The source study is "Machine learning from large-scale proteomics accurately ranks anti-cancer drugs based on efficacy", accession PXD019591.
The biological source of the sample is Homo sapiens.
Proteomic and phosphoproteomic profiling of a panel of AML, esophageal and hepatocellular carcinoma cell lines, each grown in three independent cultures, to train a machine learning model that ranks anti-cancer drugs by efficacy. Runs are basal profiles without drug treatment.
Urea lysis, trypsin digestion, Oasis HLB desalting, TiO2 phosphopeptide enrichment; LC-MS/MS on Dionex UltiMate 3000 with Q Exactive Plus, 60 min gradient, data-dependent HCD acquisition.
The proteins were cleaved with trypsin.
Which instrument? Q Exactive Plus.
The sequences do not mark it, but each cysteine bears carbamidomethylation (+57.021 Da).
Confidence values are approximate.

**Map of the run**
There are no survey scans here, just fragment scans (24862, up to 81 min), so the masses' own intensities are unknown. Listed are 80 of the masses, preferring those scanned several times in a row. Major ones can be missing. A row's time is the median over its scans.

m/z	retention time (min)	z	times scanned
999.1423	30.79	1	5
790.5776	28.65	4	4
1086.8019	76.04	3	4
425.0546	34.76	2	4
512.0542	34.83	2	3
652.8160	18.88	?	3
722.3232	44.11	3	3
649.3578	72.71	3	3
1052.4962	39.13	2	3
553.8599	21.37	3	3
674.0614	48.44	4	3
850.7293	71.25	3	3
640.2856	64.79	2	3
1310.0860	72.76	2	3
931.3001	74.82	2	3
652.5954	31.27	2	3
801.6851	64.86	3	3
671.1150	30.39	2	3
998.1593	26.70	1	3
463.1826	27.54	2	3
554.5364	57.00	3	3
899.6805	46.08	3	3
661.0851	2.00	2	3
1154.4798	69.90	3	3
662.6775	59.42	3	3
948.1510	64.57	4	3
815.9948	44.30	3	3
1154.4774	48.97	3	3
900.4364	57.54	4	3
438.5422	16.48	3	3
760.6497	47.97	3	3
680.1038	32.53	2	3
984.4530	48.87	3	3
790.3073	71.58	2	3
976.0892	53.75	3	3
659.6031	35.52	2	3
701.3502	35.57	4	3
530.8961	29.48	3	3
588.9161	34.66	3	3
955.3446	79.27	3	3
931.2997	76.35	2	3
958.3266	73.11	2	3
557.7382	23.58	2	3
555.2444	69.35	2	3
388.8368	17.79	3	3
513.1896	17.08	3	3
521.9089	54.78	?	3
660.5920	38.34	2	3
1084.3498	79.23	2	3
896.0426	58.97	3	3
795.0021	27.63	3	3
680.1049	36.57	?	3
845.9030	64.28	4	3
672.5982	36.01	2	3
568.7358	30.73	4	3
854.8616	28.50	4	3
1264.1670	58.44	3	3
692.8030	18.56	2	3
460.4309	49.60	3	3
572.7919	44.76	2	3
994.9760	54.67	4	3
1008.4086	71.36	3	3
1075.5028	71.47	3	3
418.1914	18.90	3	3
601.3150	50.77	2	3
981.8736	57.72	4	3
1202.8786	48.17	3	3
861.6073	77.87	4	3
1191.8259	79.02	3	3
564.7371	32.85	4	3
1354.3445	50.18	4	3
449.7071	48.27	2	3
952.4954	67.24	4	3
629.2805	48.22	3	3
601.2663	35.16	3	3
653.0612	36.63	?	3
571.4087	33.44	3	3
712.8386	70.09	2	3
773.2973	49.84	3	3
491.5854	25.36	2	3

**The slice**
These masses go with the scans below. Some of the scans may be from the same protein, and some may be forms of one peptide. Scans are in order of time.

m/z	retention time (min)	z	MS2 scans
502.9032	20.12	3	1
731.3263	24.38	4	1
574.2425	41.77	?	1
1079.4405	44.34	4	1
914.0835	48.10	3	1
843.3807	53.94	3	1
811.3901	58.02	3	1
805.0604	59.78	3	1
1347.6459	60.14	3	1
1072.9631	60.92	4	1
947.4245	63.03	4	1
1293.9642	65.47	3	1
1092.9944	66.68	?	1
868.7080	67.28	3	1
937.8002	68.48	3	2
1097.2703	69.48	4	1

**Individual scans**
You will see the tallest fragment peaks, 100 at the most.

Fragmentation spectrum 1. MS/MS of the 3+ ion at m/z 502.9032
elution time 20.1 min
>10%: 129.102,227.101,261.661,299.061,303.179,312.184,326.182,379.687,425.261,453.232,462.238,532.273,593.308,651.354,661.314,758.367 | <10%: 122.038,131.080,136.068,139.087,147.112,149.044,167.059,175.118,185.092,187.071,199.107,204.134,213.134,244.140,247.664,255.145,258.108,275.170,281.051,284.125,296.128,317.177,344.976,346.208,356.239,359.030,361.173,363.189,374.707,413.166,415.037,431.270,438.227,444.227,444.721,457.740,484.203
Peptide matches:
1. RKAS[+79.9663]PEPEGEAAGK (confidence 99%)
Interpreted peaks:
mz,ion
147.112,y1 +K
204.134,y2 +G
275.170,y3 +A
346.208,y4 +A
532.273,y6 +GE
661.314,y7 +E
758.367,y8 +P
379.687,y8++
356.239,b3 +RKA
129.102,y1-H2O
425.261,b4-H3PO4
213.134,b4-H3PO4++
261.661,b5-H3PO4++
651.354,b6-H3PO4
326.182,b6-H3PO4++
374.707,b7-H3PO4++
187.071,int. EG
199.107,int. PE-CO
227.101,int. PE
258.108,int. GEA
284.125,int. PEG
413.166,int. EPEG
484.203,int. PEGEA

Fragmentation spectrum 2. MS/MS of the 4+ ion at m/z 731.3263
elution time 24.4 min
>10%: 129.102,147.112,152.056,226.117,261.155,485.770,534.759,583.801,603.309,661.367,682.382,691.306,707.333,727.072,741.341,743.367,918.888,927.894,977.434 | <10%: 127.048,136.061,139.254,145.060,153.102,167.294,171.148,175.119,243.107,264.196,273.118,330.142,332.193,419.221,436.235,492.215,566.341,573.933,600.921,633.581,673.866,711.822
Peptide matches:
1. GSQNSSEHRPPASSTSEDVKAS[+79.9663]PSSANK (confidence 90%)
Interpreted peaks:
mz,ion
147.112,y1 +K
261.155,y2 +N
332.193,y3 +A
419.221,y4 +S
603.309,y6 +PS
534.759,y10++
145.060,b2 +GS
273.118,b3 +Q
492.215,b9++
711.822,b14++
927.894,b18++
977.434,b19++ +V
129.102,y1-H2O
743.367,y8-H3PO4
436.235,y9-H3PO4++
485.770,y10-H3PO4++
691.306,y13-H2O++
127.048,b2-H2O
918.888,b18-H2O++
727.072,precursor-NH3++++
243.107,int. QN
330.142,int. SQN

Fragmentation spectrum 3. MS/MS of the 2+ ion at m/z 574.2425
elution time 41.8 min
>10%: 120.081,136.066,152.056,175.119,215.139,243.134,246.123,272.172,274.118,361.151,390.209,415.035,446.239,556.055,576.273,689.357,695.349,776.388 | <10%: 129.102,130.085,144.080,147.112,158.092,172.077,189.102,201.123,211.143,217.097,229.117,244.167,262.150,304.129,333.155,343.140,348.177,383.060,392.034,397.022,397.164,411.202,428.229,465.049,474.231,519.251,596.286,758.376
Peptide matches:
1. GS[+79.9663]FSLGEQSR (confidence 98%)
Interpreted peaks:
mz,ion
175.119,y1 +R
262.150,y2 +S
390.209,y3 +Q
519.251,y4 +E
576.273,y5 +G
689.357,y6 +L
776.388,y7 +S
158.092,y1-NH3
758.376,y7-H2O
274.118,b3-H3PO4
361.151,b4-H3PO4
474.231,b5-H3PO4
201.123,int. SL
120.081,imm(F)

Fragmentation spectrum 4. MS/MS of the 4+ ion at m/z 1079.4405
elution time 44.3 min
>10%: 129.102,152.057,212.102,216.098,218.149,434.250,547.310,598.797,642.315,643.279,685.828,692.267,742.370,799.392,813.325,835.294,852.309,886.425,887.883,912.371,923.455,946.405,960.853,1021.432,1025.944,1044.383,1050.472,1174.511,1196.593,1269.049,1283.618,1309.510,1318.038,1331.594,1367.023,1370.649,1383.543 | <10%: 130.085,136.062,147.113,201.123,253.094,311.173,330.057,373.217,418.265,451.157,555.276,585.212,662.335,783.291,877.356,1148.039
Peptide matches:
1. NTADHDES[+79.9663]PPRT[+79.9663]PTGNAPSSES[+79.9663]DIDISSPNVSHDESIAK (confidence 30%)
2. NTADHDES[+79.9663]PPRT[+79.9663]PTGNAPSS[+79.9663]ESDIDISSPNVSHDESIAK (confidence 25%)
3. NTADHDES[+79.9663]PPRT[+79.9663]PTGNAPS[+79.9663]SESDIDISSPNVSHDESIAK (confidence 25%)
Interpreted peaks for the leading candidate:
mz,ion
147.113,y1 +K
218.149,y2 +A
418.265,y4 +SI
547.310,y5 +E
662.335,y6 +D
799.392,y7 +H
886.425,y8 +S
1196.593,y11 +PNV
598.797,y11++
1283.618,y12 +S
642.315,y12++
1370.649,y13 +S
685.828,y13++
742.370,y14++ +I
216.098,b2 +NT
783.291,b7
129.102,y1-H2O
130.085,y1-NH3
201.123,y2-NH3
852.309,b8-H3PO4
1383.543,b12-H3PO4
692.267,b12-H3PO4++
912.371,b17-H3PO4++
1044.383,b19-H2O++
212.102,int. PN
253.094,int. DH
311.173,int. PNV

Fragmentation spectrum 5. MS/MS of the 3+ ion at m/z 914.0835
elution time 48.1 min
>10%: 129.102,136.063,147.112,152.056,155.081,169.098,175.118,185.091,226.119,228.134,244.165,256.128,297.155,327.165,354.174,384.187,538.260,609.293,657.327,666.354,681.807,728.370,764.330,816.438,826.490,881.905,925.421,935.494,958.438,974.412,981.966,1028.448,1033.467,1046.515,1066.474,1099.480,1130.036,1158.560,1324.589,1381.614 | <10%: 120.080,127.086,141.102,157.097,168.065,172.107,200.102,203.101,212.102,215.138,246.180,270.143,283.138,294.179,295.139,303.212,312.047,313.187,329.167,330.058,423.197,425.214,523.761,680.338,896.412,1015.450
Peptide matches:
1. [+42.0106]-AAAAGPGAALSPRPCDSDPATPGAQS[+79.9663]PK (confidence 99%)
Interpreted peaks:
mz,ion
147.112,y1 +K
244.165,y2 +P
764.330,y7
1033.467,y10 +PAT
974.412,y18++
1066.474,y20++ +AL
185.091,b2 +[+42.0106]-AA
256.128,b3 +A
327.165,b4 +A
384.187,b5 +G
538.260,b7 +PG
609.293,b8 +A
680.338,b9 +A
129.102,y1-H2O
313.187,y3-H3PO4
666.354,y7-H3PO4
935.494,y10-H3PO4
1015.450,y10-H2O
881.905,y17-H3PO4++
925.421,y18-H3PO4++
981.966,y19-H3PO4++
1130.036,y23-H3PO4++
1158.560,y24-H3PO4++
157.097,a2
228.134,a3
127.086,int. GP-CO
141.102,int. PA-CO
155.081,int. GP
169.098,int. PA
172.107,int. AQ-CO
200.102,int. AQ
212.102,int. GPG
226.119,int. AGP
270.143,int. PAT
283.138,int. AGPG
297.155,int. AAGP
354.174,int. PGAQ

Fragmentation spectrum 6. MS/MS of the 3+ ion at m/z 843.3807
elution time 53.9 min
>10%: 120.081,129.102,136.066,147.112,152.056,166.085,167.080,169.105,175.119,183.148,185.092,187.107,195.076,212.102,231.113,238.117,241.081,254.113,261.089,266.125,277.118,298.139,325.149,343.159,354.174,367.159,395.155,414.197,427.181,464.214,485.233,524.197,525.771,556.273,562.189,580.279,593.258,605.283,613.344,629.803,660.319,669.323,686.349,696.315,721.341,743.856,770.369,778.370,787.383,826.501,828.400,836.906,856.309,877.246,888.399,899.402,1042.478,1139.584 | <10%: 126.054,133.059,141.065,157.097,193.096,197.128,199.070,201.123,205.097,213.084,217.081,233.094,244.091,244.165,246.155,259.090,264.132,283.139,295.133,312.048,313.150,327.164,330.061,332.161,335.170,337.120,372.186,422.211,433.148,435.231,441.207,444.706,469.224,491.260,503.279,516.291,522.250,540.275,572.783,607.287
Peptide matches:
1. KPLSTHSTEYNLDSVPS[+79.9663]PAEEF (confidence 90%)
Interpreted peaks:
mz,ion
166.085,y1 +F
295.133,y2 +E
856.309,y7
491.260,b9++
572.783,b10++ +Y
629.803,b11++ +N
686.349,b12++ +L
743.856,b13++ +D
787.383,b14++ +S
836.906,b15++ +V
277.118,y2-H2O
778.370,b14-H2O++
828.400,b15-NH3++
298.139,int. PAE
343.159,int. NLD
427.181,int. PAEE
433.148,int. PS[+79.9663]PA
562.189,int. PS[+79.9663]PAE
120.081,imm(F)

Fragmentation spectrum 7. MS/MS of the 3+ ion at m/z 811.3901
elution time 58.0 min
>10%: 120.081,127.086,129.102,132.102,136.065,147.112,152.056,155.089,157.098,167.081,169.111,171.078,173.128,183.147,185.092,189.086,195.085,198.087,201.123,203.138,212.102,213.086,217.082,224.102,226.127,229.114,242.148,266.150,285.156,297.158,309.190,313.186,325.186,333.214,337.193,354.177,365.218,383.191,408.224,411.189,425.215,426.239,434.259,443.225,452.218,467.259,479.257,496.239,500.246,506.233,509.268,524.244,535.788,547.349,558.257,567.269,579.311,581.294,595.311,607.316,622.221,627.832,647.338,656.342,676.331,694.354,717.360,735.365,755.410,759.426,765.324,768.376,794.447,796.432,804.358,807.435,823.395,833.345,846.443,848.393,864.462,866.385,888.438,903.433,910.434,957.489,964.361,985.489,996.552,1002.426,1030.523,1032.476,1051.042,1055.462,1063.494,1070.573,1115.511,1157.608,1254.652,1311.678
Peptide matches:
1. TDPPAVNGASLGPSIS[+79.9663]EPDLTSVK (confidence 99%)
Interpreted peaks:
mz,ion
147.112,y1 +K
333.214,y3 +SV
434.259,y4 +T
547.349,y5 +L
759.426,y7 +PD
1055.462,y9 +S[+79.9663]E
217.082,b2 +TD
411.189,b4 +PP
581.294,b6 +AV
823.395,b9 +NGA
910.434,b10 +S
129.102,y1-H2O
957.489,y9-H3PO4
479.257,y9-H3PO4++
1070.573,y10-H3PO4
535.788,y10-H3PO4++
1157.608,y11-H3PO4
579.311,y11-H3PO4++
1254.652,y12-H3PO4
627.832,y12-H3PO4++
1311.678,y13-H3PO4
656.342,y13-H3PO4++
1063.494,b12-NH3
189.086,a2
383.191,a4
266.150,int. PPA
285.156,int. AVN
365.218,int. PPAV

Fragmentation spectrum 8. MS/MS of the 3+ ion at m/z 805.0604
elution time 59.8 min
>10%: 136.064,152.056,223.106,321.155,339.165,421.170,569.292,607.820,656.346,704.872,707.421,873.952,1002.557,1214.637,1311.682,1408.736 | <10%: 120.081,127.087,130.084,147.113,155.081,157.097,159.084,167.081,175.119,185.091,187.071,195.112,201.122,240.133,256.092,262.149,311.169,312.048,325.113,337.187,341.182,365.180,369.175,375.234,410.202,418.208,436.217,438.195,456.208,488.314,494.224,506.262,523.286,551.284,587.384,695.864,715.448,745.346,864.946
Peptide matches:
1. GES[+79.9663]LSLPGPSPPPDGTEQVIISR (confidence 60%)
2. GESLS[+79.9663]LPGPSPPPDGTEQVIISR (confidence 35%)
Interpreted peaks for the leading candidate:
mz,ion
175.119,y1 +R
262.149,y2 +S
375.234,y3 +I
488.314,y4 +I
587.384,y5 +V
715.448,y6 +Q
1002.557,y9 +GTE
1214.637,y11 +PD
607.820,y11++
1311.682,y12 +P
656.346,y12++
1408.736,y13 +P
704.872,y13++
873.952,y17++
187.071,b2 +GE
695.864,y13-H2O++
864.946,y17-H2O++
256.092,b3-H3PO4
369.175,b4-H3PO4
456.208,b5-H3PO4
569.292,b6-H3PO4
127.087,int. PG-CO
155.081,int. PG
157.097,int. PS-CO
167.081,int. PS-H2O
185.091,int. PS
195.112,int. PP
201.122,int. LS
339.165,int. PGPS
436.217,int. PGPSP

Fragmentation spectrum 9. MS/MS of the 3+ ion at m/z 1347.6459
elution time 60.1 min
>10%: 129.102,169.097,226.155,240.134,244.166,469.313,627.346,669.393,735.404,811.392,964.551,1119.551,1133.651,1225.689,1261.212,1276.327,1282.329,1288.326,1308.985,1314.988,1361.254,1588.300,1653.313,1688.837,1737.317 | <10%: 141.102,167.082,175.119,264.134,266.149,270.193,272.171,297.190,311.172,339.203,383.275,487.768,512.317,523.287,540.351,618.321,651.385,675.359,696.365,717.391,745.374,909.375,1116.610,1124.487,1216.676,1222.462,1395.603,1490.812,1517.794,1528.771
Peptide matches:
1. RLLEDS[+79.9663]DS[+79.9663]EDEAAPSPLQPALRPNPTAILDEAPKPK (confidence 90%)
Interpreted peaks:
mz,ion
244.166,y2 +PK
469.313,y4 +PK
540.351,y5 +A
669.393,y6 +E
1490.812,y14
964.551,y18++
1133.651,y21++ +PLQ
1225.689,y23++ +PS
1261.212,y24++ +A
1361.254,y26++ +EA
270.193,b2 +RL
383.275,b3 +L
512.317,b4 +E
627.346,b5 +D
909.375,b7 +S[+79.9663]D
129.102,y1-H2O
226.155,y2-H2O
651.385,y6-H2O
1216.676,y23-H2O++
1517.794,y29-H3PO4++
696.365,b6-H3PO4
811.392,b7-H3PO4
1222.462,b10-H3PO4
1314.988,precursor-H3PO4+++
141.102,int. AP-CO
169.097,int. AP
240.134,int. AAP
297.190,int. APK
339.203,int. PLQ
523.287,int. PSPLQ

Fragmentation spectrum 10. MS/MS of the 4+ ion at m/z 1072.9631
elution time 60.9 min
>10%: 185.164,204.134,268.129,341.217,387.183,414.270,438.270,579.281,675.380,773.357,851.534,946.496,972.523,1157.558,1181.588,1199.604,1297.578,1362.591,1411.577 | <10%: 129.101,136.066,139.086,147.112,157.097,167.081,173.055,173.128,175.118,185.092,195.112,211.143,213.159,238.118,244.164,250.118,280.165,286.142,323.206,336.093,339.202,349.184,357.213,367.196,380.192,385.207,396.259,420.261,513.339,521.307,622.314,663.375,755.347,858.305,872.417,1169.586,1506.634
Peptide matches:
1. VLPS[+79.9663]ISLS[+79.9663]PGPQPPKS[+79.9663]PGPHSEEEDEAEPSTVPGT[+79.9663]PPPK (confidence 15%)
2. VLPSIS[+79.9663]LS[+79.9663]PGPQPPKS[+79.9663]PGPHSEEEDEAEPSTVPGT[+79.9663]PPPK (confidence 15%)
3. VLPSISLS[+79.9663]PGPQPPKS[+79.9663]PGPHS[+79.9663]EEEDEAEPSTVPGT[+79.9663]PPPK (confidence 5%)
Interpreted peaks for the leading candidate:
mz,ion
147.112,y1 +K
244.164,y2 +P
341.217,y3 +P
438.270,y4 +P
773.357,y7 +PGT[+79.9663]
387.183,y7++
872.417,y8 +V
1157.558,y11 +PST
579.281,y11++
213.159,b2 +VL
129.101,y1-H2O
323.206,y3-H2O
420.261,y4-H2O
521.307,y5-H3PO4
675.380,y7-H3PO4
755.347,y7-H2O
185.164,a2
336.093,int. PGT[+79.9663]
380.192,int. PGPQ
385.207,int. PSTV

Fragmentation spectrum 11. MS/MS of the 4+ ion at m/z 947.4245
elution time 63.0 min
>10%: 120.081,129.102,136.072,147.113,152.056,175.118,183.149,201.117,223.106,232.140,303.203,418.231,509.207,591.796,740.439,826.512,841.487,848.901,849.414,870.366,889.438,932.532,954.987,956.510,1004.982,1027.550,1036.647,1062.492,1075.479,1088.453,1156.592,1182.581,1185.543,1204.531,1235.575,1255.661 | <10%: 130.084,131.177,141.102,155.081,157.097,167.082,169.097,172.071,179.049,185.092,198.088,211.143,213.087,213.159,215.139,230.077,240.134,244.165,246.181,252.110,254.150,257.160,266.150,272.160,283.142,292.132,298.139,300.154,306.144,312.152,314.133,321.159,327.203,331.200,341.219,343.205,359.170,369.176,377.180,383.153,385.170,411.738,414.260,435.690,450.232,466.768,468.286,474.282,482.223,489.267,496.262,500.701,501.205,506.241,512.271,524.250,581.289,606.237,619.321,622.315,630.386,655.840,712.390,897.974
Peptide matches:
1. HNLFEDNM[+15.9949]ALPS[+79.9663]ESVSS[+79.9663]LTDLKPPTGSNQASPAR (confidence 20%)
2. HNLFEDNM[+15.9949]ALPS[+79.9663]ESVS[+79.9663]SLTDLKPPTGSNQASPAR (confidence 20%)
3. HNLFEDNM[+15.9949]ALPSES[+79.9663]VSS[+79.9663]LTDLKPPTGSNQASPAR (confidence 15%)
4. HNLFEDNM[+15.9949]ALPSES[+79.9663]VS[+79.9663]SLTDLKPPTGSNQASPAR (confidence 10%)
Interpreted peaks for the leading candidate:
mz,ion
175.118,y1 +R
343.205,y3 +PA
1182.581,y12
591.796,y12++
655.840,y13++ +K
712.390,y14++ +L
252.110,b2 +HN
512.271,b4 +LF
321.159,b5++ +E
870.366,b7 +DN
435.690,b7++
509.207,b8++ +M[+15.9949]
1088.453,b9 +A
954.987,y19-H3PO4++
312.152,b5-H2O++
500.701,b8-NH3++
120.081,imm(F)
501.205,b8-NH3++ 13C

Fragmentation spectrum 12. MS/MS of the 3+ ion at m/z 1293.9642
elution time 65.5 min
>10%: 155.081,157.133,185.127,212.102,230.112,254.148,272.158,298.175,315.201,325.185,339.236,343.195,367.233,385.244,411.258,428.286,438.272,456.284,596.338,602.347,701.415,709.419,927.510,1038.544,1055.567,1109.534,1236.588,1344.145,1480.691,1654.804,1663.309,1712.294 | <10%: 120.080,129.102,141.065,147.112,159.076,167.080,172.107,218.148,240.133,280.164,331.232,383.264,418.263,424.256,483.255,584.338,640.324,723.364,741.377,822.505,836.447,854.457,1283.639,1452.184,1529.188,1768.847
Peptide matches:
1. ASAILPGVLGSETLSNEVFQES[+79.9663]EEEKQPEVPSSLAK (confidence 60%)
2. ASAILPGVLGSETLS[+79.9663]NEVFQESEEEKQPEVPSSLAK (confidence 15%)
3. ASAILPGVLGSET[+79.9663]LSNEVFQESEEEKQPEVPSSLAK (confidence 10%)
Interpreted peaks for the leading candidate:
mz,ion
147.112,y1 +K
218.148,y2 +A
331.232,y3 +L
418.263,y4 +S
602.347,y6 +PS
701.415,y7 +V
927.510,y9 +PE
1055.567,y10 +Q
159.076,b2 +AS
230.112,b3 +A
343.195,b4 +I
456.284,b5 +L
709.419,b8 +PGV
822.505,b9 +L
129.102,y1-H2O
584.338,y6-H2O
1038.544,y10-NH3
1768.847,y16-H3PO4
1344.145,y24-H3PO4++
1452.184,y26-H3PO4++
1480.691,y27-H3PO4++
141.065,b2-H2O
212.102,b3-H2O
325.185,b4-H2O
438.272,b5-H2O
315.201,a4
428.286,a5
155.081,int. PG
157.133,int. AI-CO
185.127,int. AI
254.148,int. PGV
272.158,int. SAI
367.233,int. LPGV
385.244,int. SAIL
424.256,int. PGVLG
483.255,int. EKQP
120.080,imm(F)

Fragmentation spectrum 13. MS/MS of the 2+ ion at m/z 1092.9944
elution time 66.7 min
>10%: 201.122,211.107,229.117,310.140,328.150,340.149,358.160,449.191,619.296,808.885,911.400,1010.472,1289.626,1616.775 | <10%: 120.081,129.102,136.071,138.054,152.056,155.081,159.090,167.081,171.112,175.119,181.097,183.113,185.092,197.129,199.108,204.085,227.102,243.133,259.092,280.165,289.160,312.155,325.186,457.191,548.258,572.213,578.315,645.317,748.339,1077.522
Peptide matches:
1. EVELPTEPS[+79.9663]LVYEAVCNR (confidence 99%)
Interpreted peaks:
mz,ion
175.119,y1 +R
289.160,y2 +N
449.191,y3 +C
548.258,y4 +V
619.296,y5 +A
748.339,y6 +E
911.400,y7 +Y
1010.472,y8 +V
229.117,b2 +EV
358.160,b3 +E
1289.626,y11-H3PO4
645.317,y11-H3PO4++
1616.775,y14-H3PO4
808.885,y14-H3PO4++
211.107,b2-H2O
340.149,b3-H2O
201.122,a2
171.112,int. AV
181.097,int. PT-H2O
199.108,int. PT
227.102,int. EP
243.133,int. EL
310.140,int. PTE-H2O
328.150,int. PTE

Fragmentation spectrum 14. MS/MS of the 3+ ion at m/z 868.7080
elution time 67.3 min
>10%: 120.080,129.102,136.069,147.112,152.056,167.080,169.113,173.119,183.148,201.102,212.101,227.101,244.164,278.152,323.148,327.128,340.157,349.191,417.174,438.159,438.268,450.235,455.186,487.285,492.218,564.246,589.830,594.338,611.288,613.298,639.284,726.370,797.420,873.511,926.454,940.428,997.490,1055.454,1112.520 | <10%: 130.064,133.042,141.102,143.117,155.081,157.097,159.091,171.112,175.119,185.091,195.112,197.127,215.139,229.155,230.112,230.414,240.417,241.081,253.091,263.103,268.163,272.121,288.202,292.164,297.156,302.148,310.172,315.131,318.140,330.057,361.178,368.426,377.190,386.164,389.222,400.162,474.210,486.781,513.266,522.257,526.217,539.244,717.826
Peptide matches:
1. GS[+79.9663]IHDFPGFDPNQDAEALYTAMK (confidence 99%)
Interpreted peaks:
mz,ion
147.112,y1 +K
278.152,y2 +M
349.191,y3 +A
450.235,y4 +T
613.298,y5 +Y
726.370,y6 +L
797.420,y7 +A
926.454,y8 +E
997.490,y9 +A
1112.520,y10 +D
129.102,y1-H2O
717.826,y13-NH3++
377.190,b4-H3PO4
492.218,b5-H3PO4
639.284,b6-H3PO4
940.428,b9-H3PO4
1055.454,b10-H3PO4
155.081,int. PG
212.101,int. PN
253.091,int. HD
263.103,int. DF
272.121,int. AEA
302.148,int. FPG
327.128,int. DPN
340.157,int. PNQ
417.174,int. DFPG
455.186,int. DPNQ
120.080,imm(F)

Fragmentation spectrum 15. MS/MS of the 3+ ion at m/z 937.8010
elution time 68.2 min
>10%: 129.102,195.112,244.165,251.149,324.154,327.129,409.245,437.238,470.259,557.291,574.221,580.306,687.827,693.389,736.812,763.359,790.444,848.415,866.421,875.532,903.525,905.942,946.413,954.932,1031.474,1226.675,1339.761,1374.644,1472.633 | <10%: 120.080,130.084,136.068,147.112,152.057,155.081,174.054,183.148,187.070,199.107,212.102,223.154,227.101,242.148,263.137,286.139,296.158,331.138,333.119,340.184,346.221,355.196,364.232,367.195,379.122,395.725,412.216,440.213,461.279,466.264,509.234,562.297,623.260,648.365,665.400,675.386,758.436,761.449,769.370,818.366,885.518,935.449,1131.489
Peptide matches:
1. HLLTDLPLPPELPGGDLS[+79.9663]PPDSPEPK (confidence 99%)
Interpreted peaks:
mz,ion
147.112,y1 +K
244.165,y2 +P
470.259,y4 +PE
557.291,y5 +S
769.370,y7 +PD
866.421,y8 +P
1472.633,y14
736.812,y14++
954.932,y18++
251.149,b2 +HL
364.232,b3 +L
580.306,b5 +TD
693.389,b6 +L
790.444,b7 +P
395.725,b7++
903.525,b8 +L
1226.675,b11 +PPE
1339.761,b12 +L
129.102,y1-H2O
355.196,y3-H2O
848.415,y8-H2O
935.449,y9-H3PO4
1374.644,y14-H3PO4
687.827,y14-H3PO4++
905.942,y18-H3PO4++
946.413,y18-NH3++
346.221,b3-H2O
562.297,b5-H2O
675.386,b6-H2O
885.518,b8-H2O
223.154,a2
665.400,a6
875.532,a8
155.081,int. PG
195.112,int. PP
199.107,int. PE-CO
212.102,int. PGG
227.101,int. PE
286.139,int. GDL
324.154,int. PPE
327.129,int. PGGD
340.184,int. PEL
437.238,int. LPPE
440.213,int. PGGDL

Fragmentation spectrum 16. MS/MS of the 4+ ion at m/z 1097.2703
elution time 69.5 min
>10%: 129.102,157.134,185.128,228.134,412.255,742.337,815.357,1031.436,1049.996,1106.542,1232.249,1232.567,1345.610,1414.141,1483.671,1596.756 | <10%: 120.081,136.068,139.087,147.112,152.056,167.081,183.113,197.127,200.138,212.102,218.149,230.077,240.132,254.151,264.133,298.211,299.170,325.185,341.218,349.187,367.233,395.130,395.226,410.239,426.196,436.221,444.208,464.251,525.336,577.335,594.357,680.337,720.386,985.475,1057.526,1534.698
Peptide matches:
1. ALINLS[+79.9663]PPSMVVQKPDYLNDFTHEIPNIQTDSYESMAK (confidence 60%)
2. ALINLSPPS[+79.9663]MVVQKPDYLNDFTHEIPNIQTDSYESMAK (confidence 10%)
3. ALINLSPPSMVVQKPDY[+79.9663]LNDFTHEIPNIQTDSYESMAK (confidence 10%)
4. ALINLSPPSMVVQKPDYLNDFT[+79.9663]HEIPNIQTDSYESMAK (confidence 5%)
Interpreted peaks for the leading candidate:
mz,ion
147.112,y1 +K
218.149,y2 +A
349.187,y3 +M
436.221,y4 +S
815.357,y7 +SYE
1031.436,y9 +TD
1483.671,y13
742.337,y13++
1596.756,y14 +I
1232.249,y32+++
185.128,b2 +AL
298.211,b3 +I
412.255,b4 +N
525.336,b5 +L
129.102,y1-H2O
200.138,y2-H2O
395.226,b4-NH3
594.357,b6-H3PO4
157.134,a2
212.102,int. PN
228.134,int. IN
230.077,int. ND
325.185,int. IPN
341.218,int. LIN
395.130,int. NLS[+79.9663]
120.081,imm(F)

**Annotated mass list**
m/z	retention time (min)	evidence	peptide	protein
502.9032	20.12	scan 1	RKAS[+79.9663]PEPEGEAAGK	IRF2BP1
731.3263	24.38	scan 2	GSQNSSEHRPPASSTSEDVKAS[+79.9663]PSSANK	ZNF609
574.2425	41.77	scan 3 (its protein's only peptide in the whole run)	GS[+79.9663]FSLGEQSR	DCAF11 (rests on one peptide)
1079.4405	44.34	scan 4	NTADHDES[+79.9663]PPRT[+79.9663]PTGNAPSSES[+79.9663]DIDISSPNVSHDESIAK (only a guess)	KAT7, if the peptide is right
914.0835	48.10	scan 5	[+42.0106]-AAAAGPGAALSPRPCDSDPATPGAQS[+79.9663]PK	PHF10
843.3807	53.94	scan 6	KPLSTHSTEYNLDSVPS[+79.9663]PAEEF	AFTPH
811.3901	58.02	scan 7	TDPPAVNGASLGPSIS[+79.9663]EPDLTSVK	PTPN14
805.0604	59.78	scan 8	GES[+79.9663]LSLPGPSPPPDGTEQVIISR (site uncertain)	NIBAN1
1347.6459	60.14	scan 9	RLLEDS[+79.9663]DS[+79.9663]EDEAAPSPLQPALRPNPTAILDEAPKPK	YJU2
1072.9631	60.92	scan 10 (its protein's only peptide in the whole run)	VLPS[+79.9663]ISLS[+79.9663]PGPQPPKS[+79.9663]PGPHSEEEDEAEPSTVPGT[+79.9663]PPPK (only a guess)	RAD9A, if the peptide is right (rests on one peptide)
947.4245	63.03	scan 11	HNLFEDNM[+15.9949]ALPS[+79.9663]ESVSS[+79.9663]LTDLKPPTGSNQASPAR (only a guess)	NIBAN1, if the peptide is right
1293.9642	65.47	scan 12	ASAILPGVLGSETLSNEVFQES[+79.9663]EEEKQPEVPSSLAK (site uncertain)	NIBAN1
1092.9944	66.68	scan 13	EVELPTEPS[+79.9663]LVYEAVCNR	RIPK3
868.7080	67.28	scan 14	GS[+79.9663]IHDFPGFDPNQDAEALYTAMK	ANXA6
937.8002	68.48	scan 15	HLLTDLPLPPELPGGDLS[+79.9663]PPDSPEPK	CDK12
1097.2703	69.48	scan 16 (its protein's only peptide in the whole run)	ALINLS[+79.9663]PPSMVVQKPDYLNDFTHEIPNIQTDSYESMAK (site uncertain)	IKZF5 (rests on one peptide)

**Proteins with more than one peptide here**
- Scans 8 and 12: 2 peptides of Protein Niban 1 (NIBAN1, Q9BZQ8). These scans cover residues 601-659 of its 928 residues. Scan 11 may belong here too.